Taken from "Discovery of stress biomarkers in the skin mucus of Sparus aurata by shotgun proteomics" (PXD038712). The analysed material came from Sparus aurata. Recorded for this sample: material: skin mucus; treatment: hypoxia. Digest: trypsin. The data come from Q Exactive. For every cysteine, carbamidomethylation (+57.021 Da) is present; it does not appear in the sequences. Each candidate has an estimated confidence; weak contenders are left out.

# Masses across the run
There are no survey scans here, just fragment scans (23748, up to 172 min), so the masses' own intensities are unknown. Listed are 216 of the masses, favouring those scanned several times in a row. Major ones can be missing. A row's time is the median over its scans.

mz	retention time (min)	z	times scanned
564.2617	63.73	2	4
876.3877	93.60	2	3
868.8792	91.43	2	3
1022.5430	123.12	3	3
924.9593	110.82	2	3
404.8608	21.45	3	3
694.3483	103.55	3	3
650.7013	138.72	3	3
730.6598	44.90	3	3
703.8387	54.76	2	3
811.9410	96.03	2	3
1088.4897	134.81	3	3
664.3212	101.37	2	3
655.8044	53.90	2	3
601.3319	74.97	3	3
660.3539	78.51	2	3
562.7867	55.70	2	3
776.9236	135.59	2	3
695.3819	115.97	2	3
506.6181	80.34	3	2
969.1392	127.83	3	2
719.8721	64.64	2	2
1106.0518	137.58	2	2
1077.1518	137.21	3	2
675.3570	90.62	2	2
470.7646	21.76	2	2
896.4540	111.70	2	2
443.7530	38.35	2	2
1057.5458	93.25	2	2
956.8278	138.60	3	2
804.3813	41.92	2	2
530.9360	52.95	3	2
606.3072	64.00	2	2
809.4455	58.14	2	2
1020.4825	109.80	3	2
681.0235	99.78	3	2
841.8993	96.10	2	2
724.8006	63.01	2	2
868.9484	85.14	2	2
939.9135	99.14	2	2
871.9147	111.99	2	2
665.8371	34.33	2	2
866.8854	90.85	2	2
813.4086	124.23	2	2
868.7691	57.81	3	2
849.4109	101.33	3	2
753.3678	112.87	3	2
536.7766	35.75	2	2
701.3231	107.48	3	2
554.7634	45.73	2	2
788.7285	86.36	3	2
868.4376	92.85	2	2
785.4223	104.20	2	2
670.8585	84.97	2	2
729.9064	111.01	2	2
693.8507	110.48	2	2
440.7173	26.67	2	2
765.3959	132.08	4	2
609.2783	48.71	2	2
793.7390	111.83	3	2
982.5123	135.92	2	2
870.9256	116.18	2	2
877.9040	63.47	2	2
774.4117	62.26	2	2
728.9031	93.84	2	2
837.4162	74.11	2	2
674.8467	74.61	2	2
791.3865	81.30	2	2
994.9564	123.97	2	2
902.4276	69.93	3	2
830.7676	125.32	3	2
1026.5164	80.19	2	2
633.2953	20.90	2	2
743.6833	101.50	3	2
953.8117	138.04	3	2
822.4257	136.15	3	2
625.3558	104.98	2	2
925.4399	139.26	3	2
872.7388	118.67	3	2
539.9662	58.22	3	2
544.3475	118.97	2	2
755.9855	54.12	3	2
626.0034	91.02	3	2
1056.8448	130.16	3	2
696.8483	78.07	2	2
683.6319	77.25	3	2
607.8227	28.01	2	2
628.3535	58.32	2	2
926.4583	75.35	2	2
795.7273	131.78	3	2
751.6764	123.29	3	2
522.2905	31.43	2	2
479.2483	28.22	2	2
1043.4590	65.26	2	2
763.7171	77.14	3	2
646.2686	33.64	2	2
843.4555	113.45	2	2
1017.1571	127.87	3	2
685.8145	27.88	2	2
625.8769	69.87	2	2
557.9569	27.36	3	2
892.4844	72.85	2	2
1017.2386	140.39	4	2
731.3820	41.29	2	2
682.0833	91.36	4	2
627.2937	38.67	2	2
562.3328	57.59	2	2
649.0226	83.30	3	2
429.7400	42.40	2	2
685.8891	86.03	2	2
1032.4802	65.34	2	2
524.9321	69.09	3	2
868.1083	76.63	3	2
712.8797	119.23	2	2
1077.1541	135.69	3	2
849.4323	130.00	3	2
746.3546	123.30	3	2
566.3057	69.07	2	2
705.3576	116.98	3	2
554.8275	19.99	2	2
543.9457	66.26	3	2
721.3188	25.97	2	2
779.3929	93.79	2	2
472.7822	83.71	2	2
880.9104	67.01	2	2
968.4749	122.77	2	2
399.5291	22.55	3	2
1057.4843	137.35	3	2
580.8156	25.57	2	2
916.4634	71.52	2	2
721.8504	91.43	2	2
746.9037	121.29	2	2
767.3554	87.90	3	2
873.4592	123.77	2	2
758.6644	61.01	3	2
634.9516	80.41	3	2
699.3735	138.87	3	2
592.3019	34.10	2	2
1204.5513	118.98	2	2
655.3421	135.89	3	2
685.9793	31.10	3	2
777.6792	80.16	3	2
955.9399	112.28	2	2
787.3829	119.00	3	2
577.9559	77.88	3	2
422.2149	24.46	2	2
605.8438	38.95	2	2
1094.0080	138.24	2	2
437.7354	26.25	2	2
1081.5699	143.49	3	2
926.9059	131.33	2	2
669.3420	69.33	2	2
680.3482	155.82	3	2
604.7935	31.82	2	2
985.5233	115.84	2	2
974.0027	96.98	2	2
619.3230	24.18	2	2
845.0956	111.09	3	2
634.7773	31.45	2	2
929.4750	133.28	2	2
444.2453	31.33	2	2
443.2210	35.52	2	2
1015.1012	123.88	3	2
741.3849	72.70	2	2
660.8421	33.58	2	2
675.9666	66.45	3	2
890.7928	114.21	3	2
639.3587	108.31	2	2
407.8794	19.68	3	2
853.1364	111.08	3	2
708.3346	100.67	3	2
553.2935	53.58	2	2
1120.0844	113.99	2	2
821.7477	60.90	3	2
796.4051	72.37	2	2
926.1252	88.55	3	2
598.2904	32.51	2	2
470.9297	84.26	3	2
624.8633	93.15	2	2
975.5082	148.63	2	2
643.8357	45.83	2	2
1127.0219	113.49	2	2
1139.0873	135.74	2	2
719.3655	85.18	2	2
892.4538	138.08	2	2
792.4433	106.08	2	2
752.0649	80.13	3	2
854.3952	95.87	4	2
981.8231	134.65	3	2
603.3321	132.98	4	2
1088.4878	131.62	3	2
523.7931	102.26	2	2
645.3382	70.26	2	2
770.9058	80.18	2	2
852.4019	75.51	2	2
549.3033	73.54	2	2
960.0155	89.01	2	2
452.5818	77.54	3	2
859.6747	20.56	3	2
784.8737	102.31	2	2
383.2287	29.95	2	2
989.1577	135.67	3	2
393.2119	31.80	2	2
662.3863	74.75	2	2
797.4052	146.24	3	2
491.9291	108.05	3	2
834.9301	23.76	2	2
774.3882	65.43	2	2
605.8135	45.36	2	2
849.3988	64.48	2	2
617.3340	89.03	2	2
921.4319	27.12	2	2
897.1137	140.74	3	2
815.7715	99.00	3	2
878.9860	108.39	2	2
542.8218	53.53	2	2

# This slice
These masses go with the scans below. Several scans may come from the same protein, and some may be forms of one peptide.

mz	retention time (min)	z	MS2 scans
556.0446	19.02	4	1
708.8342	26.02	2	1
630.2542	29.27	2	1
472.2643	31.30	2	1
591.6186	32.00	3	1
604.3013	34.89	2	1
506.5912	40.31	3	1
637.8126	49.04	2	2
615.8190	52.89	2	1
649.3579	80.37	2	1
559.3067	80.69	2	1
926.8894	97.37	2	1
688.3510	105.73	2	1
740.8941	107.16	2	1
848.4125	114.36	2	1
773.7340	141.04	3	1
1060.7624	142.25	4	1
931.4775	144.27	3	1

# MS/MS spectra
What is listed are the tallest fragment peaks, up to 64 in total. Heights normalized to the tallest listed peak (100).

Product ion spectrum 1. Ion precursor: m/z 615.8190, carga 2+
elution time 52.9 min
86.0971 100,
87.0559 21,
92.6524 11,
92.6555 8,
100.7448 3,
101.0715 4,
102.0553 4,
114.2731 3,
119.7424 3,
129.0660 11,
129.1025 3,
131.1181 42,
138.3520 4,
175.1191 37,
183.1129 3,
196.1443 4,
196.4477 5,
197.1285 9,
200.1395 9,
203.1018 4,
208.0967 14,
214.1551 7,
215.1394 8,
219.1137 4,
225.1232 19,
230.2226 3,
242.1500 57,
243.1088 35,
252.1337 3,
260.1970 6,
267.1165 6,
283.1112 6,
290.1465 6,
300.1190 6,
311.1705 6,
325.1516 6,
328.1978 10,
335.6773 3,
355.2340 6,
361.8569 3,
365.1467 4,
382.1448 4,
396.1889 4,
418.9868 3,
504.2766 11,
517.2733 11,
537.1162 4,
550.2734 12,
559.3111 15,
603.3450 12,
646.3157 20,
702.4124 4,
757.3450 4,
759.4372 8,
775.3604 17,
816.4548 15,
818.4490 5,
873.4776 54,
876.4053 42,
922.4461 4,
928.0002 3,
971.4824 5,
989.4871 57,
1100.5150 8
Interpreted peaks:
imm(L/I) 86.0971
imm(N) 87.0559
imm(Q) 101.0715
imm(E) 102.0553
y1 175.1191
int LT-H2O 197.1285
a2 214.1551
int LT 215.1394
b2-NH3 225.1232
b2 242.1500
y2 290.1465
b3 355.2340
y4 517.2733
y9-H2O²⁺ 550.2734
y5 646.3157
y6-H2O 757.3450
y6 775.3604
y7 876.4053
y8-H2O 971.4824
y8 989.4871
y9-NH3 1100.5150
Top candidate: LQLTEENLDR
Assignment confidence: 99%
Source protein: Tropomyosin alpha-3 chain-like (LOC115581997, A0A671UX99)

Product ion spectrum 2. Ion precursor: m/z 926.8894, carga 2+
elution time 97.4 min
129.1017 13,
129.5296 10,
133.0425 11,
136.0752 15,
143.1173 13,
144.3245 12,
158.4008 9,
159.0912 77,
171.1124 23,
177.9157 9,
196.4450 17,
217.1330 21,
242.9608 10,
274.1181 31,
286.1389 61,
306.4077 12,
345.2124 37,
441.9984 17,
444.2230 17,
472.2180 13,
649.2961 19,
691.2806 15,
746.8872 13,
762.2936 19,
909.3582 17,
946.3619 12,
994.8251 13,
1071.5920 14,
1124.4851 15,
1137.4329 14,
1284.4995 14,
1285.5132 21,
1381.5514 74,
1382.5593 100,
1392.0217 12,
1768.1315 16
Interpreted peaks:
y1-H2O 129.1017
imm(C(cam)) 133.0425
a2 143.1173
imm(W) 159.0912
b2 171.1124
b3 286.1389
y3 345.2124
a4 444.2230
b4 472.2180
y6 649.2961
y12²⁺ 691.2806
y10 1137.4329
y11 1284.4995
y11 isotope 1285.5132
y12 1381.5514
y12 isotope 1382.5593
Top candidate: AVDWPFEEDDSGCPTK
Assignment confidence: 90%
Source protein: Multifunctional protein CAD (CAD, A0A671UE71)

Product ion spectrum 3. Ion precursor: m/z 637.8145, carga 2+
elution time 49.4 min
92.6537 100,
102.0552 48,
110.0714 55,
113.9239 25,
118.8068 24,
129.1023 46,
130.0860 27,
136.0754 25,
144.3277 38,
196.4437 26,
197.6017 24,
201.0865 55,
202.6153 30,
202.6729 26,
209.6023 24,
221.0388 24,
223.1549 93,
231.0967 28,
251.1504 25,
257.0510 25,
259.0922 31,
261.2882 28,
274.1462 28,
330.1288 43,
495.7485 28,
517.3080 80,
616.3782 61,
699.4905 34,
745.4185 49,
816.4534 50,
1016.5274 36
Interpreted peaks:
a1 102.0552
a2 231.0967
b2 259.0922
b3 330.1288
y5 517.3080
y6 616.3782
y7 745.4185
y8 816.4534
y10 1016.5274
Top candidate: EEAEAEVTALGR
Assignment confidence: 99%
Source protein: Tropomyosin alpha-3 chain-like (LOC115581997, A0A671UX99)

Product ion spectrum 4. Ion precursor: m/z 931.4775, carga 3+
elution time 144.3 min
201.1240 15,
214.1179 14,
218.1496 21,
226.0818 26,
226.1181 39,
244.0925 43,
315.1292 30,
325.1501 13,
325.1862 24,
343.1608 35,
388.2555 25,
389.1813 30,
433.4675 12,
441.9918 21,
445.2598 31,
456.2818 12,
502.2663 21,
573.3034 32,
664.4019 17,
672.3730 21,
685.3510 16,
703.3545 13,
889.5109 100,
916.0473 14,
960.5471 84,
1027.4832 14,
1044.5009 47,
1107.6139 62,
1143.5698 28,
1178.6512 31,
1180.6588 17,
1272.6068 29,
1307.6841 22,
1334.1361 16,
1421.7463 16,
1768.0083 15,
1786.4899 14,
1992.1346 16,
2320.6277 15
Interpreted peaks:
y2-NH3 201.1240
int VN 214.1179
y2 218.1496
int NE-H2O 226.0818
int PQ 226.1181
int NE 244.0925
int NEA 315.1292
b4-H2O 325.1862
int LND 343.1608
y4 388.2555
int PQY 389.1813
y8²⁺ 445.2598
b5 456.2818
int PQYL 502.2663
int PQYLA 573.3034
y6 664.4019
int PQYLAV 672.3730
b7 685.3510
y8 889.5109
y9 960.5471
b10-NH3 1027.4832
b10 1044.5009
y10 1107.6139
b11 1143.5698
y11 1178.6512
b12 1272.6068
y12 1307.6841
y13 1421.7463
Top candidate: AGLTLNDMDLVEVNEAFAPQYLAVAK
Assignment confidence: 99%
Source protein: 3-ketoacyl-CoA thiolase, mitochondrial (ACAA2, A0A0B4KJJ6)

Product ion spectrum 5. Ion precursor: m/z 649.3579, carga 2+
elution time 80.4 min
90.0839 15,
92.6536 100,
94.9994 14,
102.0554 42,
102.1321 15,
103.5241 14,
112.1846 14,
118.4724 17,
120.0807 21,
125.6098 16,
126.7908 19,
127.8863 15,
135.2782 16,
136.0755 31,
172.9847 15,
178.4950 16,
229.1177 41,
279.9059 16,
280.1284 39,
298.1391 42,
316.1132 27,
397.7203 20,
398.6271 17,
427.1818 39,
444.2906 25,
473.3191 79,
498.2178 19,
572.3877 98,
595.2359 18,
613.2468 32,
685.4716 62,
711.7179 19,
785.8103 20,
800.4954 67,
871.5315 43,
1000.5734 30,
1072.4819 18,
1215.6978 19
Interpreted peaks:
imm(E) 102.0554
int VE 229.1177
b3-H2O 280.1284
b3 298.1391
int EAD 316.1132
b4 427.1818
y4 473.3191
b5 498.2178
y5 572.3877
b6-H2O 595.2359
b6 613.2468
y6 685.4716
y7 800.4954
y8 871.5315
y9 1000.5734
Top candidate: [Gln->pyro-Glu]-QSVEADIVGLRK
Assignment confidence: 99%
Source protein: Keratin 18a, tandem duplicate 1 (LOC115585319, A0A671U6B7) (or a close relative)

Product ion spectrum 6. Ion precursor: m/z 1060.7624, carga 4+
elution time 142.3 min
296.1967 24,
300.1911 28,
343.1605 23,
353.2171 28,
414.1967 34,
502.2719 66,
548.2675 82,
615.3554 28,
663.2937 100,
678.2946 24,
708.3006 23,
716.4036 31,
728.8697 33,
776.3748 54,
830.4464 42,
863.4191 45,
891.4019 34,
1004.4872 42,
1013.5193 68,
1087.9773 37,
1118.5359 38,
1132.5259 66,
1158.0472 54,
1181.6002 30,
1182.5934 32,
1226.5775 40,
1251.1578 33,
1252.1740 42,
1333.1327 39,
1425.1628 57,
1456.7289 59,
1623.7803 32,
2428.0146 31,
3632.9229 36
Interpreted peaks:
int VVP 296.1967
b3 300.1911
y4 502.2719
y5 615.3554
y6 716.4036
y12²⁺ 728.8697
y7 830.4464
y15²⁺ 863.4191
b9-H2O 1013.5193
y9 1118.5359
y12 1456.7289
Top candidate: VTVVPWDHPLDSTDFDGLFISNGPGDPQLCQNTINNVR isolated at M+2
Assignment confidence: 45%
Competing matches: VTVVPWDHPLDSTDFDGLFISN[Deamidated]GPGDPQLCQNTINNVR isolated at M+1 (prob. 15%)
Deamidation and a 13C precursor both add about 1 Da.
Source protein: Multifunctional protein CAD (CAD, A0A671UE71), if the peptide is right

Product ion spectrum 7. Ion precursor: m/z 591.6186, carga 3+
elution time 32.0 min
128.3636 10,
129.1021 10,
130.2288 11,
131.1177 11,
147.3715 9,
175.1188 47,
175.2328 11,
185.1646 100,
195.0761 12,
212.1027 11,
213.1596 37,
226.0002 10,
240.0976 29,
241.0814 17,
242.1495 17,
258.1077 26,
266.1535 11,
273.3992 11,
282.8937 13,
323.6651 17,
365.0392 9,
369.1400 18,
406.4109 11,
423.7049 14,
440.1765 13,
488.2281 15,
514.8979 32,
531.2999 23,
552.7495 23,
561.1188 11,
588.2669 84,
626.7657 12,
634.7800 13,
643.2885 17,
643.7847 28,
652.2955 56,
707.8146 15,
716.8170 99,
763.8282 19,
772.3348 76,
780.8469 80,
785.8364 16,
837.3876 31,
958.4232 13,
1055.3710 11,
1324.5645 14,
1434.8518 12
Interpreted peaks:
y1 175.1188
a2 185.1646
b2 213.1596
int QE-H2O 240.0976
int LQ 242.1495
int QE 258.1077
y4²⁺ 266.1535
y5²⁺ 323.6651
y7²⁺ 423.7049
y8²⁺ 488.2281
y4 531.2999
y9²⁺ 552.7495
y10²⁺ 588.2669
y11-H2O²⁺ 643.2885
y11-NH3²⁺ 643.7847
y11²⁺ 652.2955
y12-H2O²⁺ 707.8146
y12²⁺ 716.8170
y13-NH3²⁺ 772.3348
y13²⁺ 780.8469
y14²⁺ 837.3876
y8-NH3 958.4232
Top candidate: VLQEQAEEAEDRAER
Assignment confidence: 99%
Source protein: Tropomyosin alpha-3 chain-like (LOC115581997, A0A671UX99)

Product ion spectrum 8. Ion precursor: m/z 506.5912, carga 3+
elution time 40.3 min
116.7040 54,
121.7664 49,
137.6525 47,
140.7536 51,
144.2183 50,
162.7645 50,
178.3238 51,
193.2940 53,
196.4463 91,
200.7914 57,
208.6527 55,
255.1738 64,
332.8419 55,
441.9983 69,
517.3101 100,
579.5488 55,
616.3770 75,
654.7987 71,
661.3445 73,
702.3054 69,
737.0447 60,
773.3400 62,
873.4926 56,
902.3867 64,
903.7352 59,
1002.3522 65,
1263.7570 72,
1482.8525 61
Interpreted peaks:
y5 517.3101
y6 616.3770
b6 702.3054
b7 773.3400
b8 902.3867
Top candidate: SREEAEAEVTALGR
Assignment confidence: 90%
Source protein: Tropomyosin alpha-3 chain-like (LOC115581997, A0A671UX99)

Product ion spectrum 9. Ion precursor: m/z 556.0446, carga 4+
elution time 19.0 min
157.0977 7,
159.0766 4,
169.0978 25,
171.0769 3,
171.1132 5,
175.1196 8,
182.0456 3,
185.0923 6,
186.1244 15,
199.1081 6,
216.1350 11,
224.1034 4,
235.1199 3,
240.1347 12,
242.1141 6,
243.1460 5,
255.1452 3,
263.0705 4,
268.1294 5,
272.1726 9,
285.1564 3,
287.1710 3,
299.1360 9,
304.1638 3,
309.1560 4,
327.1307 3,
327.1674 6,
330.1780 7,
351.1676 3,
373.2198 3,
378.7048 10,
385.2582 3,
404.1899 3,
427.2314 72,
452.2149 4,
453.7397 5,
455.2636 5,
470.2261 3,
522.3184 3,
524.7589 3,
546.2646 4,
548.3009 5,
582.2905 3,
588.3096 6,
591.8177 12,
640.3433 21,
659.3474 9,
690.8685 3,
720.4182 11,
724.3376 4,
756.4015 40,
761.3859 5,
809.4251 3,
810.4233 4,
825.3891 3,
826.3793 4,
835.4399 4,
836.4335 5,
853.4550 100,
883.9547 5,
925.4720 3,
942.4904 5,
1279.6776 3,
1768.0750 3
Interpreted peaks: none made
Top candidate: unidentified

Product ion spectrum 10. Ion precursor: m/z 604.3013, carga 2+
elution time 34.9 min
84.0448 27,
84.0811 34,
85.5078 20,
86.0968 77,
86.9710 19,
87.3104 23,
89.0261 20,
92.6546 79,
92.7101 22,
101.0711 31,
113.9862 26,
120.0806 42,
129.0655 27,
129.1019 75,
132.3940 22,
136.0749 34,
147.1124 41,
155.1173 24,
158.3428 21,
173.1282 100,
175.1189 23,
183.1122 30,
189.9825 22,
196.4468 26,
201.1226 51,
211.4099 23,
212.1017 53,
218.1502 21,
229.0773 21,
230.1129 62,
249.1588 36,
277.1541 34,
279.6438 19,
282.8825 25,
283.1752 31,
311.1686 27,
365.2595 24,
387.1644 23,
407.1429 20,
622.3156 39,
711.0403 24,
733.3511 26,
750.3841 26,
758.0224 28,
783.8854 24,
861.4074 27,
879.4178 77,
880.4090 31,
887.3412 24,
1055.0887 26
Interpreted peaks:
imm(E-H2O) 84.0448
imm(K-NH3) 84.0811
a2 101.0711
imm(F) 120.0806
b2 129.0655
y1-H2O 129.1019
y1 147.1124
y2-NH3 201.1226
b3-H2O 212.1017
y2 218.1502
b3 230.1129
b4-H2O 311.1686
y5 622.3156
b7 733.3511
y7-H2O 861.4074
y7 879.4178
Top candidate: GATVEQFEQAK
Assignment confidence: 99%
Source protein: Enoyl-CoA delta isomerase 2 (ECI2, A0A671YF58)

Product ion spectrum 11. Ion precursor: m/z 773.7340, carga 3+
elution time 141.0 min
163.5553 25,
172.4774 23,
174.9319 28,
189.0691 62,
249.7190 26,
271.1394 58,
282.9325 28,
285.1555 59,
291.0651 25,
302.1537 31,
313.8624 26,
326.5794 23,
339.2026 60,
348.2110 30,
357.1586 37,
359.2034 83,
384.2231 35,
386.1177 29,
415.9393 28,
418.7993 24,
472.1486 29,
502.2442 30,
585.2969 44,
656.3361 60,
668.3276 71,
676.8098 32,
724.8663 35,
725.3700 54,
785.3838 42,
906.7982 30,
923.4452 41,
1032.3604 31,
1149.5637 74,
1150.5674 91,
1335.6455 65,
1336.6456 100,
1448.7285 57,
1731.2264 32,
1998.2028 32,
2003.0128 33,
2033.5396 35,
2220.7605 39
Interpreted peaks:
b2 189.0691
int GNV 271.1394
int LGN 285.1555
b3 302.1537
y3 359.2034
int VLGN 384.2231
y5 585.2969
y6 656.3361
y12²⁺ 668.3276
y13²⁺ 724.8663
y13²⁺ isotope 725.3700
y7 785.3838
y11 1149.5637
y11 isotope 1150.5674
y12 1335.6455
y12 isotope 1336.6456
y13 1448.7285
Top candidate: MGLSVLGNVIWGGLHEAPEPSR
Assignment confidence: 90%
Source protein: Si:ch211-210b2.2 (LOC115569421, A0A671TK12)

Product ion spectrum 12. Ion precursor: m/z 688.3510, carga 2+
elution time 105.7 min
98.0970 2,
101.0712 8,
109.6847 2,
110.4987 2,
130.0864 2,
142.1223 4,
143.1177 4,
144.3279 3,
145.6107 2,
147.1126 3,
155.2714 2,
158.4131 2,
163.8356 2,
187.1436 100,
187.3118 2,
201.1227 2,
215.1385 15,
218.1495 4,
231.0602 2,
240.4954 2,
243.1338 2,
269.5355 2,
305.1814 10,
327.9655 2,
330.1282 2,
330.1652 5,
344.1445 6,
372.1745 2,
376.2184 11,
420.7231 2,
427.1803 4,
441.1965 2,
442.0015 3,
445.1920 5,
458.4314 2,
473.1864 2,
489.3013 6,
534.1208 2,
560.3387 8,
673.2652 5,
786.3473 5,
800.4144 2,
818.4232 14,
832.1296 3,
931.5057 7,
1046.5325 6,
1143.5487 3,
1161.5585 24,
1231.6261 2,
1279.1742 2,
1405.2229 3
Interpreted peaks:
y1-NH3 130.0864
y1 147.1126
a2 187.1436
y2-NH3 201.1227
b2 215.1385
y2 218.1495
int DD 231.0602
int LE 243.1338
y3 305.1814
int EEA 330.1282
b3 330.1652
int IDD 344.1445
int LEE 372.1745
y4 376.2184
b4-H2O 427.1803
b4 445.1920
int DDLE 473.1864
y5 489.3013
y6 560.3387
y8-H2O 800.4144
y8 818.4232
y9 931.5057
y10 1046.5325
y11-H2O 1143.5487
y11 1161.5585
Top candidate: TIDDLEEALASAK
Assignment confidence: 99%
Source protein: Tropomyosin alpha-3 chain-like (LOC115581997, A0A671UX99)

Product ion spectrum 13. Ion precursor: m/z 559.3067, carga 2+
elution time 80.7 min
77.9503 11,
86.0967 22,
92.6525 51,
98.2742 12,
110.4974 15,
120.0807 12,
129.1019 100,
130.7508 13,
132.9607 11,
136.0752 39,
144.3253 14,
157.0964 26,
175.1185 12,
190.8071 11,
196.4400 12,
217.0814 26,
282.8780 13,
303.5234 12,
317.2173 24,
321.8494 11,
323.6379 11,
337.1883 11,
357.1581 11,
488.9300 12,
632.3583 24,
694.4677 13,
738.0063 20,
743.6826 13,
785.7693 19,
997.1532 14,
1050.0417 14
Interpreted peaks: none made
Top candidate: no reliable match

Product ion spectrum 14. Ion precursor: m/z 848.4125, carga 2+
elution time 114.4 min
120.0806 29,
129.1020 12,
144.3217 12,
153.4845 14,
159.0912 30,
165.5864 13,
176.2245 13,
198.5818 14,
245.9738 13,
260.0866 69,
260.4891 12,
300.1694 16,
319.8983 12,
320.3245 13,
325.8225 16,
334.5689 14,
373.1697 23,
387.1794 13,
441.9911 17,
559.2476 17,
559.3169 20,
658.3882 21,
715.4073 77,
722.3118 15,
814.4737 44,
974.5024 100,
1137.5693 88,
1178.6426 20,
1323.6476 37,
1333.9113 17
Interpreted peaks:
imm(W) 159.0912
b3 260.0866
int LW 300.1694
b4 373.1697
b5 559.2476
y5 559.3169
y6 658.3882
y7 715.4073
b6 722.3118
y8 814.4737
y9 974.5024
y10 1137.5693
y11 1323.6476
Top candidate: SGDLWYCVGVSSPLR
Assignment confidence: 99%
Source protein: D-3-phosphoglycerate dehydrogenase (PHGDH, A0A671YUI3)

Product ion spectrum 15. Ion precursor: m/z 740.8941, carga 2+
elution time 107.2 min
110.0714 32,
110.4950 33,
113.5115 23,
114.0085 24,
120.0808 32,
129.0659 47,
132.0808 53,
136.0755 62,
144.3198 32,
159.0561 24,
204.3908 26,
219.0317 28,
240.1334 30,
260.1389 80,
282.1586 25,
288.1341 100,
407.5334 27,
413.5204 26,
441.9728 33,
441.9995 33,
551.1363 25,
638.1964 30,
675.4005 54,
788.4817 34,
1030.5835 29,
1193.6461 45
Interpreted peaks:
imm(Y) 136.0755
a2 260.1389
b2 288.1341
y6 675.4005
y7 788.4817
y9 1030.5835
y10 1193.6461
Top candidate: TWYNQLSLNTLK
Assignment confidence: 90%
Source protein: Vesicle amine transport 1 (VAT1, A0A671XSC5)

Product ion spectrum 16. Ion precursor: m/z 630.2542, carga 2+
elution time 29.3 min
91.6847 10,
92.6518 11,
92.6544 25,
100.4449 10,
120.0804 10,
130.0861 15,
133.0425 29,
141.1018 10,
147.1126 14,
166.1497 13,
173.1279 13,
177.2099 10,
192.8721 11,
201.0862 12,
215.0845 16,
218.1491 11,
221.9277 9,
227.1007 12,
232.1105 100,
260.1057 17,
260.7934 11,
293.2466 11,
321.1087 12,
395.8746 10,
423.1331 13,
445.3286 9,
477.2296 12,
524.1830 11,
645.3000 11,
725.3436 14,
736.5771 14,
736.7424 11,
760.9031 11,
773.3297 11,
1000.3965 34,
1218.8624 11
Interpreted peaks:
imm(F) 120.0804
y1-NH3 130.0861
a1 133.0425
y1 147.1126
a2 232.1105
b2 260.1057
int CDF 423.1331
y4 477.2296
int CDFT 524.1830
y6 725.3436
y8 1000.3965
Top candidate: CVCDFTNSEK
Assignment confidence: 90%
Source protein: Olfactomedin-4-like (LOC115586936, A0A671WHA5)

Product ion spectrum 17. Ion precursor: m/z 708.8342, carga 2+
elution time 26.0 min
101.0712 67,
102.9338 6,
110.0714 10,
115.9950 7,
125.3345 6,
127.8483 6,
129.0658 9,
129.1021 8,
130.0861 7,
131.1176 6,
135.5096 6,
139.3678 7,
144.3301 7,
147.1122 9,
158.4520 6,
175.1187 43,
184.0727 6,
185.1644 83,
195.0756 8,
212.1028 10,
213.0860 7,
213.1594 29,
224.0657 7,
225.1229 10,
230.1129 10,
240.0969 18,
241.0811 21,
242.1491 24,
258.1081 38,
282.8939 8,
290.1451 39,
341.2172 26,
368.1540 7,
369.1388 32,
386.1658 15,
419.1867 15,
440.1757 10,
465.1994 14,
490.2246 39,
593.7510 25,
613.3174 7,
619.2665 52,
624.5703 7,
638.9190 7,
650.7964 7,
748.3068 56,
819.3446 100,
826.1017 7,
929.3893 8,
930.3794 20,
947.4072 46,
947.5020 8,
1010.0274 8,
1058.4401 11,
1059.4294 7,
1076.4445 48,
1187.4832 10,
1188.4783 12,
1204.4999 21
Interpreted peaks:
imm(Q) 101.0712
y1 175.1187
a2 185.1644
b2 213.1594
int QE-CO 230.1129
int QE-H2O 240.0969
int LQ 242.1491
int QE 258.1081
y2 290.1451
b3 341.2172
int QEQ-H2O 368.1540
int QEQ 386.1658
y3 419.1867
y8-H2O²⁺ 465.1994
y4 490.2246
y10-H2O²⁺ 593.7510
y5 619.2665
y6 748.3068
y7 819.3446
y8-H2O 929.3893
y8-NH3 930.3794
y8 947.4072
y9-H2O 1058.4401
y9 1076.4445
y10-NH3 1187.4832
y10-NH3 isotope 1188.4783
y10 1204.4999
Top candidate: VLQEQAEEAEDR
Assignment confidence: 99%
Source protein: Tropomyosin alpha-3 chain-like (LOC115581997, A0A671UX99)

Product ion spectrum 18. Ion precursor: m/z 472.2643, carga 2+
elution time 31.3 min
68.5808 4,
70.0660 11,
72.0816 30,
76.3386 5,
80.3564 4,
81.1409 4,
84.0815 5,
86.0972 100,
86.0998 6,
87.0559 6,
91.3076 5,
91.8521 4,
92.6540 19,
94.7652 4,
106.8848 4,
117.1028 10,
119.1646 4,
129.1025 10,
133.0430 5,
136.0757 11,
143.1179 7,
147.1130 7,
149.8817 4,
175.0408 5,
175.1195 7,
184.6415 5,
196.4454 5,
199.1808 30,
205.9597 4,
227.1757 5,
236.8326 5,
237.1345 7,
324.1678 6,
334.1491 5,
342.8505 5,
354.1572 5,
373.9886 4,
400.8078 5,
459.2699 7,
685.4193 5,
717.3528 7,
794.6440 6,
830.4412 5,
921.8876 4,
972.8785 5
Interpreted peaks:
imm(L/I) 86.0972
imm(N) 87.0559
y1 175.1195
a2 199.1808
b2 227.1757
y4 459.2699
y6 717.3528
y7 830.4412
Top candidate: ILEENGIR
Assignment confidence: 60%
Source protein: D-3-phosphoglycerate dehydrogenase (PHGDH, A0A671YUI3), if the peptide is right

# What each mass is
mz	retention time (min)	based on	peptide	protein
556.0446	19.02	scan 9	unknown	-
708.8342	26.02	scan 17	VLQEQAEEAEDR	Tropomyosin alpha-3 chain-like (A0A671UX99)
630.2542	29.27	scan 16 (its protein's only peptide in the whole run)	CVCDFTNSEK	Olfactomedin-4-like (A0A671WHA5) (rests on one peptide)
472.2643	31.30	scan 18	ILEENGIR (uncertain)	PHGDH, if the peptide is right
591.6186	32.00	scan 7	VLQEQAEEAEDRAER	Tropomyosin alpha-3 chain-like (A0A671UX99)
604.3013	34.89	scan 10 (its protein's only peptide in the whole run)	GATVEQFEQAK	ECI2 (rests on one peptide)
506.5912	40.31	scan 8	SREEAEAEVTALGR	Tropomyosin alpha-3 chain-like (A0A671UX99)
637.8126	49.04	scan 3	EEAEAEVTALGR	Tropomyosin alpha-3 chain-like (A0A671UX99)
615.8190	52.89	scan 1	LQLTEENLDR	Tropomyosin alpha-3 chain-like (A0A671UX99)
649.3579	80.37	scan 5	[Gln->pyro-Glu]-QSVEADIVGLRK	Keratin 18a, tandem duplicate 1 (A0A671U6B7) (or a close relative)
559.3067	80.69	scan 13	unknown	-
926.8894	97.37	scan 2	AVDWPFEEDDSGCPTK	CAD
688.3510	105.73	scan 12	TIDDLEEALASAK	Tropomyosin alpha-3 chain-like (A0A671UX99)
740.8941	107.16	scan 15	TWYNQLSLNTLK	VAT1
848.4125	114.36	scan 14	SGDLWYCVGVSSPLR	PHGDH
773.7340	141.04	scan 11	MGLSVLGNVIWGGLHEAPEPSR	Si:ch211-210b2.2 (A0A671TK12)
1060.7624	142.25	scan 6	VTVVPWDHPLDSTDFDGLFISNGPGDPQLCQNTINNVR isolated at M+2 (only a guess)	CAD, if the peptide is right
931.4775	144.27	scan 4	AGLTLNDMDLVEVNEAFAPQYLAVAK	ACAA2

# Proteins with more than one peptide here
- Scans 1, 3, 7, 8, 12 and 17: 6 peptides of Tropomyosin alpha-3 chain-like (LOC115581997, A0A671UX99). These scans cover residues 17-31, 42-55, 57-66 and 217-229 of its 249 residues.